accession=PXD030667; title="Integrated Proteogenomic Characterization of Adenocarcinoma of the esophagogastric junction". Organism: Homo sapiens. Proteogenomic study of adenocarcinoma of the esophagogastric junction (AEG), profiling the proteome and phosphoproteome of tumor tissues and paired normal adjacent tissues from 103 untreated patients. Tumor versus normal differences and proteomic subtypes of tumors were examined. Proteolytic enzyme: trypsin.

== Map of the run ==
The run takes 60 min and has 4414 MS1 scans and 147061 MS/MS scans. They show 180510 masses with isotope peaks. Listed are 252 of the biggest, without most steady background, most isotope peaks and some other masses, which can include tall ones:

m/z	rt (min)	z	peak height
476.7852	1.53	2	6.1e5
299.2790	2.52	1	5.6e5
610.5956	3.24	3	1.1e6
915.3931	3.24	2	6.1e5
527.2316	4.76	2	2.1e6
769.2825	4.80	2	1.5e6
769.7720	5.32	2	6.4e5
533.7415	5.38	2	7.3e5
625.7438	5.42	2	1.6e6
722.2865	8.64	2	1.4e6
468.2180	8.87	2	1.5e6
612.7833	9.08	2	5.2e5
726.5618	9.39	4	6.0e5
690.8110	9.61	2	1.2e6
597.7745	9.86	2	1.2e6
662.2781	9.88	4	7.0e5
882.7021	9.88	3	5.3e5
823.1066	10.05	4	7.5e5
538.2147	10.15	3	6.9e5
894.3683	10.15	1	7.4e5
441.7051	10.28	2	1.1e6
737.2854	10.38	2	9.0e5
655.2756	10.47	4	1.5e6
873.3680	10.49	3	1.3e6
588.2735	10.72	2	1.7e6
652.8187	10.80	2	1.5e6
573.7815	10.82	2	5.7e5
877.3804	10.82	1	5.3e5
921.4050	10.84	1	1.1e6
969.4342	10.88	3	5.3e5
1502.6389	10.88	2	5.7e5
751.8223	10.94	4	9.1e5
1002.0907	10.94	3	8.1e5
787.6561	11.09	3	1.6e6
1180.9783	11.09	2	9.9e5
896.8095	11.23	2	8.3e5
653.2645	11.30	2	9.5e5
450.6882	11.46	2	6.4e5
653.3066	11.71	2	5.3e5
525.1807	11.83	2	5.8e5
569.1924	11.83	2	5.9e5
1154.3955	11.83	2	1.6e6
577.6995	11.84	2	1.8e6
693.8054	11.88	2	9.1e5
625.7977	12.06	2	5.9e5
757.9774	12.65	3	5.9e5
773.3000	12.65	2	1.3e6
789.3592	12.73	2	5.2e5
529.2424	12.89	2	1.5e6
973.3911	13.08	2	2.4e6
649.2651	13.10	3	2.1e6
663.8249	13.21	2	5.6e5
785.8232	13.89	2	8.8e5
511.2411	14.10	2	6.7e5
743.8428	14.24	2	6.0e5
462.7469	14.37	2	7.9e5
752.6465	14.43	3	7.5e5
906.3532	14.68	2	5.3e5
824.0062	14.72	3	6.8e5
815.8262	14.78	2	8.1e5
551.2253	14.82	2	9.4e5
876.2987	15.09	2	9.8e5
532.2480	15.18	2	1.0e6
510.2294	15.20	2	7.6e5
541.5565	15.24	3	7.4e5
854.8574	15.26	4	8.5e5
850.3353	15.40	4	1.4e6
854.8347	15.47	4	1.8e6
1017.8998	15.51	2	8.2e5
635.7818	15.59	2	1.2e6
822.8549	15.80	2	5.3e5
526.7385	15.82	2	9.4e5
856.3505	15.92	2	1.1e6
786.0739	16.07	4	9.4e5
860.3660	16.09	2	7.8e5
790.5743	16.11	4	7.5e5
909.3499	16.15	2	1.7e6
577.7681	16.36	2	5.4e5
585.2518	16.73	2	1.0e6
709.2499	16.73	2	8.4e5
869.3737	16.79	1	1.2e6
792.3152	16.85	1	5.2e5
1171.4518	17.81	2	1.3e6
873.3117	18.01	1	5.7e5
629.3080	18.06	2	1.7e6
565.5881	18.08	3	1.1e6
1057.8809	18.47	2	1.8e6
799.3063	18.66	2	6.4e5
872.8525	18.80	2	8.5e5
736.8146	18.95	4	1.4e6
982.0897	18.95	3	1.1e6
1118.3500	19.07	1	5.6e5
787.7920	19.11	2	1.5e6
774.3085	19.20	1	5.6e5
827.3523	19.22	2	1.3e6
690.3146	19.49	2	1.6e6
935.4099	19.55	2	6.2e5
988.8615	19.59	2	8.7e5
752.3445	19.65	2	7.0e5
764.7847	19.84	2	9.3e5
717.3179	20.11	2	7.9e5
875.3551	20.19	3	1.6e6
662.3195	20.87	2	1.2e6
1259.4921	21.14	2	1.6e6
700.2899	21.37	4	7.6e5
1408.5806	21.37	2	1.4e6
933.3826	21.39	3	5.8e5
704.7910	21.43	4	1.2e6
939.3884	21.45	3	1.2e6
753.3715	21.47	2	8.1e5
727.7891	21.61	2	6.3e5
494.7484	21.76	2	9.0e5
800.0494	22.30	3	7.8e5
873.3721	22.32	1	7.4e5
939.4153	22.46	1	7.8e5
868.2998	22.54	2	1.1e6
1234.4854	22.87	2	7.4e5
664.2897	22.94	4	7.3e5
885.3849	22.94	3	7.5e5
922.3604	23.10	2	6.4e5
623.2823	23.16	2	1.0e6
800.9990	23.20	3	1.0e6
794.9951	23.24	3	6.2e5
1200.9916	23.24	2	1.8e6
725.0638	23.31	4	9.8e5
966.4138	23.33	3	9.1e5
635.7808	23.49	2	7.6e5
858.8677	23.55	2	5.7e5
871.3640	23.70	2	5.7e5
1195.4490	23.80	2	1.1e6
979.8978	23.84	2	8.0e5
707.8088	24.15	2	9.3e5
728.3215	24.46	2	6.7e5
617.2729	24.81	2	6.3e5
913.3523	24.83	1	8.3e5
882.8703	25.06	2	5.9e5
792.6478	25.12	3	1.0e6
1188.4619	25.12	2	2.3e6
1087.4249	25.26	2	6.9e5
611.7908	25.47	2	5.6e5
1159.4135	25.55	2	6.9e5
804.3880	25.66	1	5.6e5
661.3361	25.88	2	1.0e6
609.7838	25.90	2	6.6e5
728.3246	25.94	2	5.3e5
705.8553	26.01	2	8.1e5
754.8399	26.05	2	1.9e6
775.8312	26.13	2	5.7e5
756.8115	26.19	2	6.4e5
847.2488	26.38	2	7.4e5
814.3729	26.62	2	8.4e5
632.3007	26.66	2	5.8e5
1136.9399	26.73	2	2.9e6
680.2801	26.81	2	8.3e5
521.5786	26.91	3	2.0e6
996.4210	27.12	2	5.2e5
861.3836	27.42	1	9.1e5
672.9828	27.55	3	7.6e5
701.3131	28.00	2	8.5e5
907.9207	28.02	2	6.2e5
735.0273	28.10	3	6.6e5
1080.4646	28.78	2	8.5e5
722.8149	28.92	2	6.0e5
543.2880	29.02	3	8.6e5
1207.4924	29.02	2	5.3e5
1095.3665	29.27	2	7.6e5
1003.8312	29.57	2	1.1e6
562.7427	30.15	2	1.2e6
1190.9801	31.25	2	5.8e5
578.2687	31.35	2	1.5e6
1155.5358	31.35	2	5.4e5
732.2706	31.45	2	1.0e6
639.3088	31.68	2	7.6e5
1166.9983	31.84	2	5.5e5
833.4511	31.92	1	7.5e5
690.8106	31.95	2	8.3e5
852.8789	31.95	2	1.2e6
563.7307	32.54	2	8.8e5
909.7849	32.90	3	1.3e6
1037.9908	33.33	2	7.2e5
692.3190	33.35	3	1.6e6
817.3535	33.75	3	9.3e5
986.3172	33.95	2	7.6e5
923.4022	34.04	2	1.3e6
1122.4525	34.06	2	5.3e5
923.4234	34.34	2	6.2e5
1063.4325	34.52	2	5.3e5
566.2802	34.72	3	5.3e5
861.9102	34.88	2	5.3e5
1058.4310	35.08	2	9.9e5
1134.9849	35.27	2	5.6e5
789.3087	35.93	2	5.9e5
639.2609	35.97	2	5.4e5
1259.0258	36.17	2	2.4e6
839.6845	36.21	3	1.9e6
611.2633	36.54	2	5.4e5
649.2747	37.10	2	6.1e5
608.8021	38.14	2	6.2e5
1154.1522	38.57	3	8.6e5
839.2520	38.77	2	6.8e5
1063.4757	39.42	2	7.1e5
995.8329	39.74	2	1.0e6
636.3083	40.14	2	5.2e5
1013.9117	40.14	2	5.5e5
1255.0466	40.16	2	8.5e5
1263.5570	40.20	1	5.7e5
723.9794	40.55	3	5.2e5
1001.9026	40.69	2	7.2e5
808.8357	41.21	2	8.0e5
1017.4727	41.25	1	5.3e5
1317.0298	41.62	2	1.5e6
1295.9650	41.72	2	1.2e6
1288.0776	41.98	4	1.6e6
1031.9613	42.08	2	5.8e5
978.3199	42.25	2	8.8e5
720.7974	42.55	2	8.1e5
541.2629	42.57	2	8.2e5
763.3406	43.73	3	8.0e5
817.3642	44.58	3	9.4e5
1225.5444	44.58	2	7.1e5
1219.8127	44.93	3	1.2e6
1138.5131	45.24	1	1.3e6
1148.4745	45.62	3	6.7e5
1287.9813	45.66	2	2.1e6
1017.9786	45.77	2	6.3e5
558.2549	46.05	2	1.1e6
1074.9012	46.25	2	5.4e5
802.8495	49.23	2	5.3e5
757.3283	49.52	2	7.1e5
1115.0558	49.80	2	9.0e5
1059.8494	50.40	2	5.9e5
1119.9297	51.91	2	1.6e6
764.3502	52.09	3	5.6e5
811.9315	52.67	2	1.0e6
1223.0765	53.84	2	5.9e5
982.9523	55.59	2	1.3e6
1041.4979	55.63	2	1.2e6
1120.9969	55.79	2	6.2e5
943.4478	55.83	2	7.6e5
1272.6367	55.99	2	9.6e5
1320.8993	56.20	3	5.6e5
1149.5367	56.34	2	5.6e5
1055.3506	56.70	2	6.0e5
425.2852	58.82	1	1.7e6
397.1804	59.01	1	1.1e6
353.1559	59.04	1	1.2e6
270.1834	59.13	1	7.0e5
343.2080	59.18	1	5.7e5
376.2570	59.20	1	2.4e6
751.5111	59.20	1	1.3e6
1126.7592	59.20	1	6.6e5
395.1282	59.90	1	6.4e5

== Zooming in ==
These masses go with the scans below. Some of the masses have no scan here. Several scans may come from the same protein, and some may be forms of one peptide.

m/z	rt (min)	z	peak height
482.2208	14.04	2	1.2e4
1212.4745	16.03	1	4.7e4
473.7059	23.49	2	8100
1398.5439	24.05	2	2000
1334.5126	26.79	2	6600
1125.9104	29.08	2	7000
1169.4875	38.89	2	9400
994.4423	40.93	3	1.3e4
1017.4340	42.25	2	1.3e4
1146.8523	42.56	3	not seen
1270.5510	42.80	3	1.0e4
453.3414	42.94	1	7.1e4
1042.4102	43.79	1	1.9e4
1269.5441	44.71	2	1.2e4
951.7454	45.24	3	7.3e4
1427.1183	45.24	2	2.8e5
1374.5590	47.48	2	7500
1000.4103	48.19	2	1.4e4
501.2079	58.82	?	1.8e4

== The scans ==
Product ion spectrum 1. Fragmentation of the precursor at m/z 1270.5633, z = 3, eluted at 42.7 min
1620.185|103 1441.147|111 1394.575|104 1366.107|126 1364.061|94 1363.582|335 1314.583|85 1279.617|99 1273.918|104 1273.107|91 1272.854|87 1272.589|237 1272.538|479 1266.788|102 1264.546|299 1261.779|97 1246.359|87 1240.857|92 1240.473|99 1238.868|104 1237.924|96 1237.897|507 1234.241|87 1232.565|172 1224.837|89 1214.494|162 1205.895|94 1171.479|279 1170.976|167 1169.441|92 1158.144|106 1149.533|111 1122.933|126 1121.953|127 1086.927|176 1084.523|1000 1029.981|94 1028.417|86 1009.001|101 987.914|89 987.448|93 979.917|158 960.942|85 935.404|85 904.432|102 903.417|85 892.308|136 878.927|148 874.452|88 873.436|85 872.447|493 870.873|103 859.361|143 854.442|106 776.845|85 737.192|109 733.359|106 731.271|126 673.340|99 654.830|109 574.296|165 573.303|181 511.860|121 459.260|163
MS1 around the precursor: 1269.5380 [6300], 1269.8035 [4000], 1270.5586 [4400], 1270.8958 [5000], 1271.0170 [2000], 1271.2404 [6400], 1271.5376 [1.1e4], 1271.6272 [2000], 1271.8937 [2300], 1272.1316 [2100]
Hits:
- KYTLENKEEGSLS(ph)DT(ph)EADAVSGQLPDPTTNPSAGK [0.15]
- KYTLENKEEGSLS(ph)DTEADAVS(ph)GQLPDPTTNPSAGK [0.05]
- KYTLENKEEGS(ph)LS(ph)DTEADAVSGQLPDPTTNPSAGK [0.05]
Source protein: Leucine-rich repeat-containing protein 47 (LRRC47, Q8N1G4), if the peptide is right
Fragment matches (best match): [(459.26, "y5"), (573.30, "y6"), (872.45, "y9"), (1084.52, "y11"), (1279.62, "b11"), (1028.42, "b17++"), (1170.98, "b20++"), (1214.49, "b21++"), (1363.58, "b24++"), (854.44, "y9-H2O"), (654.83, "y13-NH3++"), (904.43, "y19-H2O++"), (1314.58, "b24-H3PO4++"), (1237.90, "p-H3PO4+++"), (1264.55, "p-H2O+++"), (1171.48, "b20++ 13C")]

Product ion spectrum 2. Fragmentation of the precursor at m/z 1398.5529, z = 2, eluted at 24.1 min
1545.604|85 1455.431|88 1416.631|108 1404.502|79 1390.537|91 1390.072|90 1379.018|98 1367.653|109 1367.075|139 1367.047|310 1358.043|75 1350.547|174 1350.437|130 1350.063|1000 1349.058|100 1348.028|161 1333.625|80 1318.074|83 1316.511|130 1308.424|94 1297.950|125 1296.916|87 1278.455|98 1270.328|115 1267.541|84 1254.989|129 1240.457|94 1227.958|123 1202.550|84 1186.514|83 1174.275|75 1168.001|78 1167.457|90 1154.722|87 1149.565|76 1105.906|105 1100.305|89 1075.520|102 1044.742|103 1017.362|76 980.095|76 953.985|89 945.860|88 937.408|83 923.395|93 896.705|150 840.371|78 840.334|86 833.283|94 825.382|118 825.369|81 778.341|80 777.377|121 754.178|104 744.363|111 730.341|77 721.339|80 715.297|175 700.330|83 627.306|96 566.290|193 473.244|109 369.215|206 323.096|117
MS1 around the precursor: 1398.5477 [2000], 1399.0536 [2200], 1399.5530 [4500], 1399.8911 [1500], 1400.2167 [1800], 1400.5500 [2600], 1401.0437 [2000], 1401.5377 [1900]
Hits:
- KLSSNC(cam)SGVEGDVT(ph)DEDEGAEM(ox)SQR [0.30]
- KLSS(ph)NC(cam)SGVEGDVTDEDEGAEM(ox)SQR [0.10]
- KLS(ph)SNC(cam)SGVEGDVTDEDEGAEM(ox)SQR [0.10]
- KLSSNC(cam)S(ph)GVEGDVTDEDEGAEM(ox)SQR [0.05]
Source protein: Inactive phospholipase C-like protein 2 (PLCL2, Q9UPR0), if the peptide is right
Fragment matches (best match): [(923.40, "y8"), (1167.46, "y10"), (1333.63, "b13"), (473.24, "y4-CH4SO"), (1416.63, "b14-H3PO4")]

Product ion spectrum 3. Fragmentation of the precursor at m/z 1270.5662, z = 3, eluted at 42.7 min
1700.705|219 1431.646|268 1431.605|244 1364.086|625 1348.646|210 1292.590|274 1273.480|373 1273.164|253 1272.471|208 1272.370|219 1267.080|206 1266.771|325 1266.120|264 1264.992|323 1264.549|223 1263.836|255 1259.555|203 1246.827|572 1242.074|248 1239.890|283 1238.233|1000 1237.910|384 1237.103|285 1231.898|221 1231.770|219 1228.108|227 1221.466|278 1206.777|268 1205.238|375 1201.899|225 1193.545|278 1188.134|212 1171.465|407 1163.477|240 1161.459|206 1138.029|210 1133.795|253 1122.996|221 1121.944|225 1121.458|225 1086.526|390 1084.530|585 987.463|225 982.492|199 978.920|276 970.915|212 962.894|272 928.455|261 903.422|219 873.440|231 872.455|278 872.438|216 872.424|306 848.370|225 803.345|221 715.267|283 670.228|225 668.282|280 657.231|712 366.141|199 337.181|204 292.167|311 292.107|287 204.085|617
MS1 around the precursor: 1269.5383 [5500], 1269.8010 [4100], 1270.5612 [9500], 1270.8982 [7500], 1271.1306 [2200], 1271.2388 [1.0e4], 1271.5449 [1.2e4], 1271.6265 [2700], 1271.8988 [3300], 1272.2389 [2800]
Hits:
- KYTLENKEEGSLS(ph)DTEADAVS(ph)GQLPDPTTNPSAGK [0.10]
- KYTLENKEEGS(ph)LS(ph)DTEADAVSGQLPDPTTNPSAGK [0.05]
- KYT(ph)LENKEEGSLS(ph)DTEADAVSGQLPDPTTNPSAGK [0.05]
- KYTLENKEEGS(ph)LSDTEADAVS(ph)GQLPDPTTNPSAGK [0.05]
Source protein: Leucine-rich repeat-containing protein 47 (LRRC47, Q8N1G4), if the peptide is right
Fragment matches (best match): [(872.46, "y9"), (987.46, "y10"), (1084.53, "y11"), (292.17, "b2"), (1700.71, "y32-NH3++"), (1237.91, "p-H3PO4+++"), (1264.55, "p-H2O+++")]

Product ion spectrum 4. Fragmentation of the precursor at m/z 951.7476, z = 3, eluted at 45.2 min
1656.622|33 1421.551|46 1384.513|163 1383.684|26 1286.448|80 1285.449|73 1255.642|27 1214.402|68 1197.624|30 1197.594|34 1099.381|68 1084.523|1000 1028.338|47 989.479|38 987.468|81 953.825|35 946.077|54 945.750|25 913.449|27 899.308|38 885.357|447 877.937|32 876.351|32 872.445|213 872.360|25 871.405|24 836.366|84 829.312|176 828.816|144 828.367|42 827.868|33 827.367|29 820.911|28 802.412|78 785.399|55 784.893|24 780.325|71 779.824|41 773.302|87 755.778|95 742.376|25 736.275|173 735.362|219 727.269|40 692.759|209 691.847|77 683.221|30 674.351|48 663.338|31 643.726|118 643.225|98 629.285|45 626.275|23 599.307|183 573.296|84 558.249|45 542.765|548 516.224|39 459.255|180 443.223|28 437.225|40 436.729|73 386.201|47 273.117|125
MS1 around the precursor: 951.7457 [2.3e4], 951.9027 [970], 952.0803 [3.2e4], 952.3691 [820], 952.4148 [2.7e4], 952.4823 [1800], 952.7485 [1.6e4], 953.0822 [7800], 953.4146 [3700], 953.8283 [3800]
Hits:
- EEGSLS(ph)DTEADAVSGQLPDPTTNPSAGK [0.70]
- EEGS(ph)LSDTEADAVSGQLPDPTTNPSAGK [0.25]
Source protein: Leucine-rich repeat-containing protein 47 (LRRC47, Q8N1G4)
Fragment matches (best match): [(459.26, "y5"), (573.30, "y6"), (674.35, "y7"), (872.45, "y9"), (436.73, "y9++"), (987.47, "y10"), (1084.52, "y11"), (542.77, "y11++"), (1197.62, "y12"), (599.31, "y12++"), (663.34, "y13++"), (691.85, "y14++"), (735.36, "y15++"), (784.89, "y16++"), (877.94, "y18++"), (913.45, "y19++"), (516.22, "b5"), (683.22, "b6"), (899.31, "b8"), (1028.34, "b9"), (1099.38, "b10"), (1214.40, "b11"), (1285.45, "b12"), (1384.51, "b13"), (1656.62, "b16"), (945.75, "p-H2O+++"), (946.08, "p-NH3+++"), (273.12, "internal SGQ"), (386.20, "internal SGQL"), (626.28, "internal PDPTTN"), (1286.45, "b12 13C")]

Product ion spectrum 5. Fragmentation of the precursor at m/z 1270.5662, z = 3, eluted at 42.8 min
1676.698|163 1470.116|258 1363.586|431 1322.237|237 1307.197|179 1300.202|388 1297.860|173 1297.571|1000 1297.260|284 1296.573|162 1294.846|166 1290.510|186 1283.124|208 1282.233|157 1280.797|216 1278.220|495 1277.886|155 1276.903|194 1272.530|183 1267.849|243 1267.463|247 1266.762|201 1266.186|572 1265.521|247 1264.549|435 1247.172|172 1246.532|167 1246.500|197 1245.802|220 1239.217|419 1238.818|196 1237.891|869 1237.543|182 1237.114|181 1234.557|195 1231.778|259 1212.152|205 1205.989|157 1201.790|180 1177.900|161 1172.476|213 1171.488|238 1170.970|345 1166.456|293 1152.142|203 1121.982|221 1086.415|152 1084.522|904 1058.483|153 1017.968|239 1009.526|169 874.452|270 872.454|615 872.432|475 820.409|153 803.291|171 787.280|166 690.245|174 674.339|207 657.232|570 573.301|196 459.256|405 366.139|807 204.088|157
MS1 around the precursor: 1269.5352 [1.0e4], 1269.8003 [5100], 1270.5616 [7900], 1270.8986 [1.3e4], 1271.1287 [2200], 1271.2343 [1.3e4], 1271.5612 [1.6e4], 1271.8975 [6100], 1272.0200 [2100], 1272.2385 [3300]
Hits:
- KY(ph)T(ph)LENKEEGSLSDTEADAVSGQLPDPTTNPSAGK [0.10]
- KYTLENKEEGS(ph)LS(ph)DTEADAVSGQLPDPTTNPSAGK [0.05]
- KY(ph)TLENKEEGSLS(ph)DTEADAVSGQLPDPTTNPSAGK [0.05]
- KYT(ph)LENKEEGSLS(ph)DTEADAVSGQLPDPTTNPSAGK [0.05]
Source protein: Leucine-rich repeat-containing protein 47 (LRRC47, Q8N1G4), if the peptide is right
Fragment matches (best match): [(459.26, "y5"), (573.30, "y6"), (674.34, "y7"), (872.45, "y9"), (1084.52, "y11"), (820.41, "y17++"), (1166.46, "b8"), (1170.97, "b20++"), (1363.59, "b24++"), (1121.98, "b20-H3PO4++"), (1205.99, "b21-NH3++"), (1237.89, "p-H3PO4+++"), (1264.55, "p-H2O+++")]

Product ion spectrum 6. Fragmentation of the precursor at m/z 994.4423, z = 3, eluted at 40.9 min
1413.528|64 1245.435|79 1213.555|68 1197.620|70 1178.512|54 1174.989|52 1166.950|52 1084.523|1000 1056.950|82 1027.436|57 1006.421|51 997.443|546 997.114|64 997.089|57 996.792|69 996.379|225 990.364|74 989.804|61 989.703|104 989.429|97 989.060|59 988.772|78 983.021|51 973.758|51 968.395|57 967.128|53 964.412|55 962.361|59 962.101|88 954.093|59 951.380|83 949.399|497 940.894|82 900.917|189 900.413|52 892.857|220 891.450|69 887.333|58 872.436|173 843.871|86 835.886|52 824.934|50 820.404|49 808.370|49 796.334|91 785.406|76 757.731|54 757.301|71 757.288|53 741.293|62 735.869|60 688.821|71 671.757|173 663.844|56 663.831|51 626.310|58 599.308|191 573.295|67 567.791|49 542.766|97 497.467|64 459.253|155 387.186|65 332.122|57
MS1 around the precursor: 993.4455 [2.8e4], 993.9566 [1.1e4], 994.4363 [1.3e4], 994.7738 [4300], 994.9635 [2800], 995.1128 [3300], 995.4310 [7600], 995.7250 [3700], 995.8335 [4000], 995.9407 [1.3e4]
Hits:
- KEEGS(ph)LSDTEADAVSGQLPDPTTNPSAGK [0.40]
- KEEGSLS(ph)DTEADAVSGQLPDPTTNPSAGK [0.40]
- KEEGSLSDT(ph)EADAVSGQLPDPTTNPSAGK [0.10]
Source protein: Leucine-rich repeat-containing protein 47 (LRRC47, Q8N1G4)
Fragment matches (best match): [(459.25, "y5"), (573.30, "y6"), (872.44, "y9"), (1084.52, "y11"), (542.77, "y11++"), (1197.62, "y12"), (599.31, "y12++"), (820.40, "y17++"), (387.19, "b3"), (671.76, "b12++"), (1413.53, "b13"), (892.86, "b17++"), (949.40, "b18++"), (626.31, "b6-H3PO4"), (843.87, "b17-H3PO4++"), (900.41, "b18-H3PO4++"), (940.89, "b18-NH3++"), (989.43, "b19-NH3++"), (988.77, "p-NH3+++")]

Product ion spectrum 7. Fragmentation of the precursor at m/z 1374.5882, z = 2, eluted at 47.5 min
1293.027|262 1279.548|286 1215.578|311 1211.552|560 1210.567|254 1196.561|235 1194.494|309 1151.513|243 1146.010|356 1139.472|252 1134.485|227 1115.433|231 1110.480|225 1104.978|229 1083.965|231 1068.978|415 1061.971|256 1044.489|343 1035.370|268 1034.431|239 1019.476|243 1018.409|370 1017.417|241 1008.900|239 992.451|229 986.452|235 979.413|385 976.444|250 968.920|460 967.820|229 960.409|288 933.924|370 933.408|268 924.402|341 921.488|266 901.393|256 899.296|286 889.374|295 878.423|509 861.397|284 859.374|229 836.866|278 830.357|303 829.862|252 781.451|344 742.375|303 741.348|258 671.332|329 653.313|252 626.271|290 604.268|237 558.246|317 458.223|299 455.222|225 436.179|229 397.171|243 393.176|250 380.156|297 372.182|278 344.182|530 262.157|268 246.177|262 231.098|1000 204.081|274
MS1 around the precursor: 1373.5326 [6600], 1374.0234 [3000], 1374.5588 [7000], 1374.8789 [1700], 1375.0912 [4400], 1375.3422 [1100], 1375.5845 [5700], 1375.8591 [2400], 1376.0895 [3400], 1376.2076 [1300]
Hits:
- YTLENKEEGSLS(ph)DTEADAVSGQLPD [0.50]
- YTLENKEEGSLSDT(ph)EADAVSGQLPD [0.15]
Source protein: Leucine-rich repeat-containing protein 47 (LRRC47, Q8N1G4), if the peptide is right
Fragment matches (best match): [(231.10, "y2"), (344.18, "y3"), (878.42, "b7"), (1151.51, "b10"), (1017.42, "b18++"), (1110.48, "b20++"), (455.22, "y4-NH3"), (604.27, "b5-NH3"), (861.40, "b7-NH3"), (1134.49, "b10-NH3"), (1008.90, "b18-NH3++"), (1194.49, "b22-NH3++"), (1210.57, "b23-H3PO4++"), (458.22, "internal TLEN")]

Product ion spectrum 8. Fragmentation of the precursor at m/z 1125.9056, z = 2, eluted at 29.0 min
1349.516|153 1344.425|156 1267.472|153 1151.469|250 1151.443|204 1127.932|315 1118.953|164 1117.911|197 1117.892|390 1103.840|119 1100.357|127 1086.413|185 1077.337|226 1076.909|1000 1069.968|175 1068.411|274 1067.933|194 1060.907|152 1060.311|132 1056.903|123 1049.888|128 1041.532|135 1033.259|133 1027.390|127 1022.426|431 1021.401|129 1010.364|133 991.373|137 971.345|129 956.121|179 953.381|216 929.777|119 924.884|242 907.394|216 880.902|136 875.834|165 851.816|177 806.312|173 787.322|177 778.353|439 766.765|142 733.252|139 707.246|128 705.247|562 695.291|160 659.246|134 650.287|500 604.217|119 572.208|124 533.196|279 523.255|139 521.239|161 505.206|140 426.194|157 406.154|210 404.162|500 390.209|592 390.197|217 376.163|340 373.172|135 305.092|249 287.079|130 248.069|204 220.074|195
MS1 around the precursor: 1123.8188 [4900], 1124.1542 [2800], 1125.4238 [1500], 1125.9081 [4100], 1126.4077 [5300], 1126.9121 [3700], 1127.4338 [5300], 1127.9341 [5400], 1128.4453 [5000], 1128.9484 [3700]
Hits:
- C(cam)SGVEGDVT(ph)DEDEGAEMSQR [0.99]
Source protein: Inactive phospholipase C-like protein 2 (PLCL2, Q9UPR0)
Fragment matches: [(390.21, "y3"), (650.29, "y5"), (778.35, "y7"), (907.39, "y8"), (1022.43, "y9"), (1151.47, "y10"), (248.07, "b2"), (305.09, "b3"), (404.16, "b4"), (533.20, "b5"), (705.25, "b7"), (1100.36, "b10"), (1344.43, "b12"), (1349.52, "y12-H3PO4"), (924.88, "y17-H3PO4++"), (953.38, "y18-H3PO4++"), (287.08, "b3-H2O"), (572.21, "b6-H2O"), (220.07, "a2"), (376.16, "a4"), (505.21, "a5"), (1076.91, "p-H3PO4++"), (373.17, "internal SGVE")]

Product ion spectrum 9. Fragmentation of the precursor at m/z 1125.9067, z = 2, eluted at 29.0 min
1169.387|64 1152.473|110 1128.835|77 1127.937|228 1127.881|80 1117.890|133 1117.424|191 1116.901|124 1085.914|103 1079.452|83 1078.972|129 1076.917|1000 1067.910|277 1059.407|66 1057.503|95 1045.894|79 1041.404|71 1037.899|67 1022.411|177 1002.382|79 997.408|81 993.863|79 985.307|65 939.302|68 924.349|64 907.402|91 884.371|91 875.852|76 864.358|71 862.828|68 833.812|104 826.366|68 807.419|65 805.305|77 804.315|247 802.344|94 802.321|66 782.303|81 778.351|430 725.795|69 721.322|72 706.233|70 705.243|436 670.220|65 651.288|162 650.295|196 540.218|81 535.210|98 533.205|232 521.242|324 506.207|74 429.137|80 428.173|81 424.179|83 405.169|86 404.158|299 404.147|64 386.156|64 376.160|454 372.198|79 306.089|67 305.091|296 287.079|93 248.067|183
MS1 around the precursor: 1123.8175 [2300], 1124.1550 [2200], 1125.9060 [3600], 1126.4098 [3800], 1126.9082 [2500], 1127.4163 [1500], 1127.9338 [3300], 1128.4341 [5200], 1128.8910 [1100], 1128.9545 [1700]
Same precursor as scan 8 and at about the same time. Recurring here: that scan's b3, b4, b5, b7, y5, y7, y8 and y9.
Hits:
- C(cam)SGVEGDVT(ph)DEDEGAEMSQR [0.99]
Source protein: Inactive phospholipase C-like protein 2 (PLCL2, Q9UPR0)
Fragment matches: [(521.24, "y4"), (650.30, "y5"), (721.32, "y6"), (778.35, "y7"), (907.40, "y8"), (1022.41, "y9"), (924.35, "y16++"), (1002.38, "y18++"), (1045.89, "y19++"), (248.07, "b2"), (305.09, "b3"), (404.16, "b4"), (533.21, "b5"), (705.24, "b7"), (804.32, "b8"), (372.20, "y3-H2O"), (782.30, "y14-H3PO4++"), (993.86, "y18-NH3++"), (287.08, "b3-H2O"), (386.16, "b4-H2O"), (1076.92, "p-H3PO4++"), (1116.90, "p-H2O++")]

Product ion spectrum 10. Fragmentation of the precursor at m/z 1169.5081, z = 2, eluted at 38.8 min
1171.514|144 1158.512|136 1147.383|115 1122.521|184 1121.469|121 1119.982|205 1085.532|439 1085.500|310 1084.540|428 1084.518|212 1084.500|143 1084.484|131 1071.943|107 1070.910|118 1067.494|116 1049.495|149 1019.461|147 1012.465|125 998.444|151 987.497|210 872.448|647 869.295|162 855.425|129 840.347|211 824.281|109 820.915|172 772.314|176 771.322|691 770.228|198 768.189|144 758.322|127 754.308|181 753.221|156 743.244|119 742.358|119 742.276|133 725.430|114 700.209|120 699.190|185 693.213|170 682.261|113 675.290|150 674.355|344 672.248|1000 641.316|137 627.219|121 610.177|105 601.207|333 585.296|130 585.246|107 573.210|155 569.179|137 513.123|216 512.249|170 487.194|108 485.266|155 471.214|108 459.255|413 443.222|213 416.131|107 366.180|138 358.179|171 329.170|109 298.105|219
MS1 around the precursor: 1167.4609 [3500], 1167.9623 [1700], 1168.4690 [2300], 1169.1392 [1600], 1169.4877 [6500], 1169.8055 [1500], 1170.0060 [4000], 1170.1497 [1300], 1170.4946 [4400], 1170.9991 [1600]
Hits:
- S(ph)DTEADAVSGQLPDPTTNPSAGK [0.85]
- SDT(ph)EADAVSGQLPDPTTNPSAGK [0.05]
Source protein: Leucine-rich repeat-containing protein 47 (LRRC47, Q8N1G4)
Fragment matches (best match): [(459.26, "y5"), (674.36, "y7"), (872.45, "y9"), (1084.52, "y11"), (513.12, "b4"), (699.19, "b6"), (770.23, "b7"), (869.30, "b8"), (855.43, "y9-NH3"), (1067.49, "y11-NH3"), (601.21, "b6-H3PO4"), (672.25, "b7-H3PO4"), (771.32, "b8-H3PO4")]

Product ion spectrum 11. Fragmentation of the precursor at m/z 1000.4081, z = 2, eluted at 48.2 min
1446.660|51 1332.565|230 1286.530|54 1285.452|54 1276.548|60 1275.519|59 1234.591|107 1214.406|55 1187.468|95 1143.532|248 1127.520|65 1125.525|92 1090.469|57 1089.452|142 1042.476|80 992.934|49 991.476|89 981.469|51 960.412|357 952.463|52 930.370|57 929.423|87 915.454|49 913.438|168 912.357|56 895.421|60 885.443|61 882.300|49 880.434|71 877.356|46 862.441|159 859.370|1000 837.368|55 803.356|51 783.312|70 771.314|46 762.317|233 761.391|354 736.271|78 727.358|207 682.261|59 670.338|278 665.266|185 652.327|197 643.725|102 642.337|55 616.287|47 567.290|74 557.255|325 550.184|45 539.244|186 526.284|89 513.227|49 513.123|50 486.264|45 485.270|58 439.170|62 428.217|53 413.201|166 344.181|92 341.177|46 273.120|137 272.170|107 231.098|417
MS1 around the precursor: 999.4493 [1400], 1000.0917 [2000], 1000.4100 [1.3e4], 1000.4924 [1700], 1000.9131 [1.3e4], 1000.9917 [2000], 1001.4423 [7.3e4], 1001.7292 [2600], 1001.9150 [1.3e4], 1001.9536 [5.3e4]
Hits:
- EEGSLS(ph)DTEADAVSGQLPD [0.45]
- EEGS(ph)LSDTEADAVSGQLPD [0.25]
- EEGSLSDT(ph)EADAVSGQLPD [0.15]
Source protein: Leucine-rich repeat-containing protein 47 (LRRC47, Q8N1G4)
Fragment matches (best match): [(231.10, "y2"), (344.18, "y3"), (616.29, "y6"), (1214.41, "b11"), (1285.45, "b12"), (930.37, "b9-H3PO4"), (1187.47, "b12-H3PO4"), (1286.53, "b13-H3PO4")]

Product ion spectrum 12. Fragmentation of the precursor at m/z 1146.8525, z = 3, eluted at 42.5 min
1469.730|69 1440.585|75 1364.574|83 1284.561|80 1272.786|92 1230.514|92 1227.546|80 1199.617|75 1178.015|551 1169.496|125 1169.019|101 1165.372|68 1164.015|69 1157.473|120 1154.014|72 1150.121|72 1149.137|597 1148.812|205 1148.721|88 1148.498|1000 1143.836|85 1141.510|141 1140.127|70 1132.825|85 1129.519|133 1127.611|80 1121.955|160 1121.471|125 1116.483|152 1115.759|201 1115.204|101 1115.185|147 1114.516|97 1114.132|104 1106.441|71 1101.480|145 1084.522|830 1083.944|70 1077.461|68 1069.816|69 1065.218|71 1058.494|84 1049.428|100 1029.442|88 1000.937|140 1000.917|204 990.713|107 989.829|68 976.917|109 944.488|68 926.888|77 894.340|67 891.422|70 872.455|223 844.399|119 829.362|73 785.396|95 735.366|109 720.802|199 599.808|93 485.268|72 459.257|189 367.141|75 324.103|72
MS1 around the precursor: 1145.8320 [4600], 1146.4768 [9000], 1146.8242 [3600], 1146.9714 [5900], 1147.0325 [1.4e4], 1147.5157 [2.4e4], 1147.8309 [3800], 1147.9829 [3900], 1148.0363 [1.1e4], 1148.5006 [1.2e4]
Hits:
- TLENKEEGS(ph)LSDTEADAVSGQLPDPTTNPSAGK [0.30]
- TLENKEEGSLS(ph)DTEADAVSGQLPDPTTNPSAGK [0.15]
- T(ph)LENKEEGSLSDTEADAVSGQLPDPTTNPSAGK [0.05]
- TLENKEEGSLSDT(ph)EADAVSGQLPDPTTNPSAGK [0.05]
Source protein: Leucine-rich repeat-containing protein 47 (LRRC47, Q8N1G4), if the peptide is right
Fragment matches (best match): [(459.26, "y5"), (872.46, "y9"), (1084.52, "y11"), (1469.73, "y15"), (735.37, "y15++"), (1129.52, "y23++"), (844.40, "b7"), (1121.47, "b21++"), (1178.02, "b22++"), (926.89, "b17-H2O++"), (976.92, "b18-NH3++"), (1169.02, "b22-H2O++"), (1169.50, "b22-NH3++"), (485.27, "internal LENK")]

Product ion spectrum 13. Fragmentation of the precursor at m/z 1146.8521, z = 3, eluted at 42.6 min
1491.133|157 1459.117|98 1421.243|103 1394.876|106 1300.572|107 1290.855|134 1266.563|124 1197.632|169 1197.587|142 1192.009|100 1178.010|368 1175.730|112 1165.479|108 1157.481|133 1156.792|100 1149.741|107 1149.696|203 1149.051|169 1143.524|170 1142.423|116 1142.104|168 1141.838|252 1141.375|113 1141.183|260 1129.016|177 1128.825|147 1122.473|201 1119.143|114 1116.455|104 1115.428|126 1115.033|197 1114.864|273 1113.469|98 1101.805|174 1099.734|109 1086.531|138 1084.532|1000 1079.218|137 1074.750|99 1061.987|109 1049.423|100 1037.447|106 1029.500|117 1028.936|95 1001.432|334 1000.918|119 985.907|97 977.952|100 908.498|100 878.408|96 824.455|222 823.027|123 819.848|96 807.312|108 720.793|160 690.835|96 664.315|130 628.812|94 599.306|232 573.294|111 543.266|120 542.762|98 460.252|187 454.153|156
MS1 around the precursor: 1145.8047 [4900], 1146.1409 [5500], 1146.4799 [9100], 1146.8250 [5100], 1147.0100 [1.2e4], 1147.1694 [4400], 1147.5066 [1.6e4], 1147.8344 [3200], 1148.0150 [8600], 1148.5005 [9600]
Hits:
- TLENKEEGSLSDTEADAVS(ph)GQLPDPTTNPSAGK [0.20]
- TLENKEEGS(ph)LSDTEADAVSGQLPDPTTNPSAGK [0.15]
- T(ph)LENKEEGSLSDTEADAVSGQLPDPTTNPSAGK [0.10]
- TLENKEEGSLS(ph)DTEADAVSGQLPDPTTNPSAGK [0.10]
Source protein: Leucine-rich repeat-containing protein 47 (LRRC47, Q8N1G4), if the peptide is right
Fragment matches (best match): [(573.29, "y6"), (1084.53, "y11"), (542.76, "y11++"), (1197.63, "y12"), (599.31, "y12++"), (1028.94, "b19++"), (1178.01, "b22++"), (1129.02, "b22-H3PO4++"), (1141.18, "p-NH3+++"), (543.27, "y11++ 13C")]

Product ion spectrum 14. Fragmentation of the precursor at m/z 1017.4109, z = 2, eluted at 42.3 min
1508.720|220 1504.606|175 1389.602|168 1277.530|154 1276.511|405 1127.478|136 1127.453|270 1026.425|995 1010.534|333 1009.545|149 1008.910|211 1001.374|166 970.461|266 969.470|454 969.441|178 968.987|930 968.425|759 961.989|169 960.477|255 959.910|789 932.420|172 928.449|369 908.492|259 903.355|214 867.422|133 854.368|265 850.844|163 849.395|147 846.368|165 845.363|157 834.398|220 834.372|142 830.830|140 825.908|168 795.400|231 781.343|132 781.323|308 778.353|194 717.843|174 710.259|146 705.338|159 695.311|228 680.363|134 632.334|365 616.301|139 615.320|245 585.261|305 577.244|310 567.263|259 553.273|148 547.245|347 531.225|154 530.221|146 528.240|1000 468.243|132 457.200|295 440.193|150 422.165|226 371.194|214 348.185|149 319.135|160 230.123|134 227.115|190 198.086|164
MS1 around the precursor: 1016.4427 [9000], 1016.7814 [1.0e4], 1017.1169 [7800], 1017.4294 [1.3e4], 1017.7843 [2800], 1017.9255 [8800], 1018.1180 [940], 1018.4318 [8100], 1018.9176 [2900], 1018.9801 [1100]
Hits:
- DLFNGLDS(ph)EEEKDGEEK [0.90]
Source protein: LysM and putative peptidoglycan-binding domain-containing protein 1 (LYSMD1, Q96S90)
Fragment matches: [(577.24, "y5"), (705.34, "y6"), (834.37, "y7"), (903.36, "y15++"), (959.91, "y16++"), (547.25, "b5"), (1276.51, "y11-H3PO4"), (1389.60, "y12-H3PO4"), (695.31, "y12-H3PO4++"), (854.37, "y15-H3PO4++"), (530.22, "b5-NH3"), (968.43, "p-H3PO4++"), (1008.91, "p-NH3++")]

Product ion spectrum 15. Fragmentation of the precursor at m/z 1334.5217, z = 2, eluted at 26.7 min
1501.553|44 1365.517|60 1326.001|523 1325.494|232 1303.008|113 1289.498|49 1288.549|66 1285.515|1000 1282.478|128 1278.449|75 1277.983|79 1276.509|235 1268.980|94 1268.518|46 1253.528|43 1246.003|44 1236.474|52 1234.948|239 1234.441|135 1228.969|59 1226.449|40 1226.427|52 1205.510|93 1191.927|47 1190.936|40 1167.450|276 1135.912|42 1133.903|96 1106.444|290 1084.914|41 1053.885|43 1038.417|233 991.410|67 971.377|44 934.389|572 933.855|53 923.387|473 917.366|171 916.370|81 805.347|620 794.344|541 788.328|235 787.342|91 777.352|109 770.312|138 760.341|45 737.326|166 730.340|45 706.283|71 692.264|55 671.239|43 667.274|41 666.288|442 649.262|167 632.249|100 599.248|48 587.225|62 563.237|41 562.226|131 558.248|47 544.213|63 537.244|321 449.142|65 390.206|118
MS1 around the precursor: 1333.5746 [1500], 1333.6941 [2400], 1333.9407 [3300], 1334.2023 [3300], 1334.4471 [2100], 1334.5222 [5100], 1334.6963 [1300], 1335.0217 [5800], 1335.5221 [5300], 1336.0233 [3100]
Hits:
- LSSNC(cam)SGVEGDVT(ph)DEDEGAEM(ox)SQR [0.90]
Source protein: Inactive phospholipase C-like protein 2 (PLCL2, Q9UPR0)
Fragment matches: [(390.21, "y3"), (537.24, "y4"), (666.29, "y5"), (737.33, "y6"), (794.34, "y7"), (923.39, "y8"), (1038.42, "y9"), (1167.45, "y10"), (1282.48, "y11"), (1053.89, "y19++"), (1133.90, "y20++"), (1190.94, "y21++"), (1234.44, "y22++"), (1277.98, "y23++"), (562.23, "b5"), (649.26, "b6"), (706.28, "b7"), (805.35, "b8"), (934.39, "b9"), (991.41, "b10"), (1106.44, "b11"), (1205.51, "b12"), (1501.55, "b14"), (1365.52, "y12-H3PO4"), (1084.91, "y20-H3PO4++"), (1228.97, "y23-H3PO4++"), (1268.98, "y23-H2O++"), (544.21, "b5-H2O"), (787.34, "b8-H2O"), (788.33, "b8-NH3"), (916.37, "b9-H2O"), (917.37, "b9-NH3"), (1288.55, "b13-H3PO4"), (777.35, "a8"), (1285.52, "p-H3PO4++"), (1325.49, "p-H2O++"), (1326.00, "p-NH3++"), (449.14, "internal SSNC(cam)"), (1234.95, "y22++ 13C")]

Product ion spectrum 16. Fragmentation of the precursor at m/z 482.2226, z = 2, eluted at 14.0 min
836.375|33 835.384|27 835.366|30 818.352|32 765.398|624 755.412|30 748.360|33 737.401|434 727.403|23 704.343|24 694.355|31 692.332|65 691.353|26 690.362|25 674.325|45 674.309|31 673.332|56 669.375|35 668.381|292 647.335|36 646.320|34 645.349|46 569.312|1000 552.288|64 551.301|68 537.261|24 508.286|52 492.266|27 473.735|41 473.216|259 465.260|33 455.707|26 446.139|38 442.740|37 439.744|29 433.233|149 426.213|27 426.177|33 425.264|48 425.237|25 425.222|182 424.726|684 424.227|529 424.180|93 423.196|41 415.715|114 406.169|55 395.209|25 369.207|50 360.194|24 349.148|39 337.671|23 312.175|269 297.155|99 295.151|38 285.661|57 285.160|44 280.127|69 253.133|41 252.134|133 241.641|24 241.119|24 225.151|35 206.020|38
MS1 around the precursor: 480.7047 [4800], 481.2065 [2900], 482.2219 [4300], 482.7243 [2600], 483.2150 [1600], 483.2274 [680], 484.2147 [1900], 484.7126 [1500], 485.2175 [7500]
Hits:
- QS(ph)VSGLHR [0.99]
Source protein: Leucine-rich repeat-containing protein 47 (LRRC47, Q8N1G4)
Fragment matches: [(312.18, "y2"), (425.26, "y3"), (241.64, "y4++"), (569.31, "y5"), (285.16, "y5++"), (668.38, "y6"), (835.38, "y7"), (295.15, "y2-NH3"), (465.26, "y4-NH3"), (551.30, "y5-H2O"), (552.29, "y5-NH3"), (737.40, "y7-H3PO4"), (818.35, "y7-NH3"), (369.21, "y7-H3PO4++"), (297.16, "b3-H3PO4"), (691.35, "b7-H3PO4"), (433.23, "p-H3PO4++"), (473.22, "p-H2O++")]

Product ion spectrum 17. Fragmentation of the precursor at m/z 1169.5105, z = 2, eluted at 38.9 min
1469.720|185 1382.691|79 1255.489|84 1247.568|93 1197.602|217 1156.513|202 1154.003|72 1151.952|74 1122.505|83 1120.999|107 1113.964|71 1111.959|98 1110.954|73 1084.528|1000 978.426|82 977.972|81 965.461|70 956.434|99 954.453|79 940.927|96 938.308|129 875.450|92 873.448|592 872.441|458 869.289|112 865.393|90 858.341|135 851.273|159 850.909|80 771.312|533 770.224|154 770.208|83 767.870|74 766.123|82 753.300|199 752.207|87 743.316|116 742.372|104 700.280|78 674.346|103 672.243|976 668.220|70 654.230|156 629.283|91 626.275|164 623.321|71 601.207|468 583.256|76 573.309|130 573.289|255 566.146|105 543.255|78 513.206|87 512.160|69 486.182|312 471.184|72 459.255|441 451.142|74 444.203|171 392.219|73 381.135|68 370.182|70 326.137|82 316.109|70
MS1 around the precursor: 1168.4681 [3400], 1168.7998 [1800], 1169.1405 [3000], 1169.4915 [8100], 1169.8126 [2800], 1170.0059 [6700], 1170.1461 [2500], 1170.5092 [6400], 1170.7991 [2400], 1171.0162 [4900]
The same precursor as scan 10 and at about the same time. A modification may sit on another residue here, which would move the fragments between the two sites. The peaks in common include scan 10's b7, b8, y5, y7, y9 and y11.
Hits:
- SDT(ph)EADAVSGQLPDPTTNPSAGK [0.50]
- S(ph)DTEADAVSGQLPDPTTNPSAGK [0.45]
Source protein: Leucine-rich repeat-containing protein 47 (LRRC47, Q8N1G4)
Fragment matches (best match): [(459.26, "y5"), (674.35, "y7"), (872.44, "y9"), (1084.53, "y11"), (1197.60, "y12"), (1382.69, "y14"), (1469.72, "y15"), (977.97, "y20++"), (770.22, "b7"), (869.29, "b8"), (486.18, "b5-H3PO4"), (566.15, "b5-H2O"), (601.21, "b6-H3PO4"), (672.24, "b7-H3PO4"), (752.21, "b7-H2O"), (771.31, "b8-H3PO4"), (851.27, "b8-H2O"), (858.34, "b9-H3PO4"), (938.31, "b9-H2O"), (1156.51, "b12-H3PO4"), (626.28, "internal PDPTTN")]

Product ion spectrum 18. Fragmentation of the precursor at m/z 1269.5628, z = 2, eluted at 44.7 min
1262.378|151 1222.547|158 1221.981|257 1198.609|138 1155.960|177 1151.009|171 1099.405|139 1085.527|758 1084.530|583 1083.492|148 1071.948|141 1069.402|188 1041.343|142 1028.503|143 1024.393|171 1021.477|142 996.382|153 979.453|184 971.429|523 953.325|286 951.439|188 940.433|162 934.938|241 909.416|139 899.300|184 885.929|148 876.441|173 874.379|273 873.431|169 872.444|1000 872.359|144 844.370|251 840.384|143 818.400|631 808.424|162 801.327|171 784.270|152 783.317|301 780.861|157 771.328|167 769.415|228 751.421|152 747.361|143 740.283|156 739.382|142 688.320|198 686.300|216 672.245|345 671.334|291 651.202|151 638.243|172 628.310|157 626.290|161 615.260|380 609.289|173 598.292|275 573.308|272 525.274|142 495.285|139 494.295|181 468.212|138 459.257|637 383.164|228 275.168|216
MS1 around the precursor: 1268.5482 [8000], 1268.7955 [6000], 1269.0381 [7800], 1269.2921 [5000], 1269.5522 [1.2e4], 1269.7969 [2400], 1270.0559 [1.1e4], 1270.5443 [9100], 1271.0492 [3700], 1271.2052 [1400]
Relative to scan 10, the neutral mass is about 200.11 Da heavier. Recurring here: scan 10's y5, y9 and y11. Moved by the same mass: scan 10's b6 to 899.30 (b8 here), b8 to 1069.40 (b10 here).
Hits:
- S(ph)LSDTEADAVSGQLPDPTTNPSAGK [0.85]
Source protein: Leucine-rich repeat-containing protein 47 (LRRC47, Q8N1G4)
Fragment matches: [(275.17, "y3"), (459.26, "y5"), (573.31, "y6"), (872.44, "y9"), (1084.53, "y11"), (1028.50, "y21++"), (784.27, "b7"), (899.30, "b8"), (1069.40, "b10"), (615.26, "b6-H3PO4"), (686.30, "b7-H3PO4"), (801.33, "b8-H3PO4"), (872.36, "b9-H3PO4"), (971.43, "b10-H3PO4"), (1085.53, "y11 13C")]

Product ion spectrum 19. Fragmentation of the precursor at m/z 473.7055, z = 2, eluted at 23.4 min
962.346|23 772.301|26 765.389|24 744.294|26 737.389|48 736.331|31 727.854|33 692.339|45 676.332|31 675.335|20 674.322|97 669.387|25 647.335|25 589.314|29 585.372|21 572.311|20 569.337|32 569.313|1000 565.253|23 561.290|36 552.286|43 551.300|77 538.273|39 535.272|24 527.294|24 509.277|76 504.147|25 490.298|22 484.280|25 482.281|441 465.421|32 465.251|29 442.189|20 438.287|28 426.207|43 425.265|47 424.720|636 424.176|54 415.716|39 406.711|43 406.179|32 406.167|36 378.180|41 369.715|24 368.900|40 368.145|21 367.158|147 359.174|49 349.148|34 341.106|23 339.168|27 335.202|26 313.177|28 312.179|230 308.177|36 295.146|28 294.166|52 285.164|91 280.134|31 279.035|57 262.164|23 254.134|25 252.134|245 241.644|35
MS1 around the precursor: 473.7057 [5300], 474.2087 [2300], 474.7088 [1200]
Against scan 16, the neutral mass is about 17.03 Da lighter. Shared peaks include that scan's y2, y3, y4++, y5 and y5++.
Hits:
- (pyro)-QS(ph)VSGLHR [0.99]
Source protein: Leucine-rich repeat-containing protein 47 (LRRC47, Q8N1G4)
Fragment matches: [(312.18, "y2"), (425.27, "y3"), (482.28, "y4"), (241.64, "y4++"), (569.31, "y5"), (285.16, "y5++"), (279.04, "b2"), (772.30, "b7"), (294.17, "y2-H2O"), (295.15, "y2-NH3"), (465.25, "y4-NH3"), (551.30, "y5-H2O"), (552.29, "y5-NH3"), (280.13, "b3-H3PO4"), (367.16, "b4-H3PO4"), (424.18, "b5-H3PO4"), (504.15, "b5-H2O"), (674.32, "b7-H3PO4"), (424.72, "p-H3PO4++")]

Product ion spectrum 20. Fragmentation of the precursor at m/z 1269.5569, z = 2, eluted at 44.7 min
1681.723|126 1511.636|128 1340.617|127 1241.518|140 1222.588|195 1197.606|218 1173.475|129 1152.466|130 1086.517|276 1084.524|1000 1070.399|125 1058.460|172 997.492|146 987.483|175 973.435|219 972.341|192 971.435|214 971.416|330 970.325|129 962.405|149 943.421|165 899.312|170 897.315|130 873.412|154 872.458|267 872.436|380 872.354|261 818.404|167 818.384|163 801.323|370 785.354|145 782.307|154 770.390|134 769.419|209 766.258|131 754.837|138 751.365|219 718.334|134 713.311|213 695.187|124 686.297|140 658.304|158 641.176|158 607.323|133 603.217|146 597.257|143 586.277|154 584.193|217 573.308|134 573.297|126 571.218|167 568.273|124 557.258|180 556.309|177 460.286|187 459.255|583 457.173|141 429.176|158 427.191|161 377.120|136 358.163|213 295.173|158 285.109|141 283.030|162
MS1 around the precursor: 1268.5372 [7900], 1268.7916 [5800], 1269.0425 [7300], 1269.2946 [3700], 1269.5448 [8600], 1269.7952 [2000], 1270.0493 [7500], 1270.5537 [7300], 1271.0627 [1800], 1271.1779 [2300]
Same precursor as scan 18 and at about the same time. The peaks in common include that scan's b8, y5, y6, y9 and y11.
Hits:
- S(ph)LSDTEADAVSGQLPDPTTNPSAGK [0.80]
- SLS(ph)DTEADAVSGQLPDPTTNPSAGK [0.15]
- SLSDT(ph)EADAVSGQLPDPTTNPSAGK [0.05]
Source protein: Leucine-rich repeat-containing protein 47 (LRRC47, Q8N1G4)
Fragment matches (best match): [(459.26, "y5"), (573.30, "y6"), (872.46, "y9"), (987.48, "y10"), (1084.52, "y11"), (1197.61, "y12"), (584.19, "b5"), (899.31, "b8"), (970.33, "b9"), (686.30, "b7-H3PO4"), (766.26, "b7-H2O"), (801.32, "b8-H3PO4"), (872.35, "b9-H3PO4"), (971.44, "b10-H3PO4"), (1058.46, "b11-H3PO4")]

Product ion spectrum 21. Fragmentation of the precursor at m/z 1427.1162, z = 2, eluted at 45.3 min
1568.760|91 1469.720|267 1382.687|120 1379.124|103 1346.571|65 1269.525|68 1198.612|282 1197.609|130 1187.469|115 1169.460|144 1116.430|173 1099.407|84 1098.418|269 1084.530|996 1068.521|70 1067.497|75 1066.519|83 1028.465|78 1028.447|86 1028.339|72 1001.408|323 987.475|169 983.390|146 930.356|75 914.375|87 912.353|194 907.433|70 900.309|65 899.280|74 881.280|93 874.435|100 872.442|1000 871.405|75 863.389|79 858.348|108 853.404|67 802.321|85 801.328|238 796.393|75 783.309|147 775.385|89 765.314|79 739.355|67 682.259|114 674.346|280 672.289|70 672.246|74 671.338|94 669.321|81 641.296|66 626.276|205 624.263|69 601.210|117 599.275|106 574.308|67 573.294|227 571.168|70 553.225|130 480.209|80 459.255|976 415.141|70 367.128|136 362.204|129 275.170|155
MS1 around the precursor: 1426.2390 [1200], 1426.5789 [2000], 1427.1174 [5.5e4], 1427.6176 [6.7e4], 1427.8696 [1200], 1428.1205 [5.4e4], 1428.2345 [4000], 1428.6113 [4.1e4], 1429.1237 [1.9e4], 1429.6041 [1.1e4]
Hits:
- EEGS(ph)LSDTEADAVSGQLPDPTTNPSAGK [0.45]
- EEGSLS(ph)DTEADAVSGQLPDPTTNPSAGK [0.40]
- EEGSLSDT(ph)EADAVSGQLPDPTTNPSAGK [0.10]
Source protein: Leucine-rich repeat-containing protein 47 (LRRC47, Q8N1G4)
Fragment matches (best match): [(275.17, "y3"), (362.20, "y4"), (459.26, "y5"), (573.29, "y6"), (674.35, "y7"), (775.39, "y8"), (872.44, "y9"), (987.48, "y10"), (1084.53, "y11"), (1197.61, "y12"), (1382.69, "y14"), (1469.72, "y15"), (1568.76, "y16"), (1028.34, "b9"), (1066.52, "y11-H2O"), (1067.50, "y11-NH3"), (801.33, "b8-H3PO4"), (881.28, "b8-H2O"), (930.36, "b9-H3PO4"), (1001.41, "b10-H3PO4"), (1116.43, "b11-H3PO4"), (1187.47, "b12-H3PO4"), (626.28, "internal PDPTTN")]

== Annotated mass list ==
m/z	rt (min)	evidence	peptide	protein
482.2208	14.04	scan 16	QS(ph)VSGLHR	LRRC47
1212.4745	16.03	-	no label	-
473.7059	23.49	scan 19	(pyro)-QS(ph)VSGLHR	LRRC47
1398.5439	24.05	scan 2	KLSSNC(cam)SGVEGDVT(ph)DEDEGAEM(ox)SQR (only a guess)	PLCL2, if the peptide is right
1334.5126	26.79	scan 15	LSSNC(cam)SGVEGDVT(ph)DEDEGAEM(ox)SQR	PLCL2
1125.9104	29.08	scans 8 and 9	C(cam)SGVEGDVT(ph)DEDEGAEMSQR	PLCL2
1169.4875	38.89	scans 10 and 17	S(ph)DTEADAVSGQLPDPTTNPSAGK (site uncertain)	LRRC47
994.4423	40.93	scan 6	KEEGS(ph)LSDTEADAVSGQLPDPTTNPSAGK (site uncertain)	LRRC47
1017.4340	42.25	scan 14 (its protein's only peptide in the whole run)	DLFNGLDS(ph)EEEKDGEEK	LYSMD1 (rests on one peptide)
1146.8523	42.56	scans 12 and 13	TLENKEEGS(ph)LSDTEADAVSGQLPDPTTNPSAGK (only a guess)	LRRC47, if the peptide is right
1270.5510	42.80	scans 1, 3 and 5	KYTLENKEEGSLS(ph)DT(ph)EADAVSGQLPDPTTNPSAGK (only a guess)	LRRC47, if the peptide is right
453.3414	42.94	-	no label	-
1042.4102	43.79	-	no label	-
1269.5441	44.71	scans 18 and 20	S(ph)LSDTEADAVSGQLPDPTTNPSAGK	LRRC47
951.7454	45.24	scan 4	EEGSLS(ph)DTEADAVSGQLPDPTTNPSAGK (site uncertain)	LRRC47
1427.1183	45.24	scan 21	EEGS(ph)LSDTEADAVSGQLPDPTTNPSAGK (site uncertain)	LRRC47
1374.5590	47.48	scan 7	YTLENKEEGSLS(ph)DTEADAVSGQLPD (uncertain)	LRRC47, if the peptide is right
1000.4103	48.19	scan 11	EEGSLS(ph)DTEADAVSGQLPD (site uncertain)	LRRC47
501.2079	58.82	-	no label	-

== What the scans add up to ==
- Scans 4, 6, 10, 11, 16, 17, 18, 19, 20 and 21: 6 peptides of Leucine-rich repeat-containing protein 47 (LRRC47, Q8N1G4). These scans cover residues 430-437 and 514-542 of its 583 residues. Scans 1, 3, 5, 7, 12 and 13 may belong here too.
- Scans 8, 9 and 15: 2 peptides of Inactive phospholipase C-like protein 2 (PLCL2, Q9UPR0). These scans cover residues 572-595 of its 1127 residues. Scan 2 may belong here too.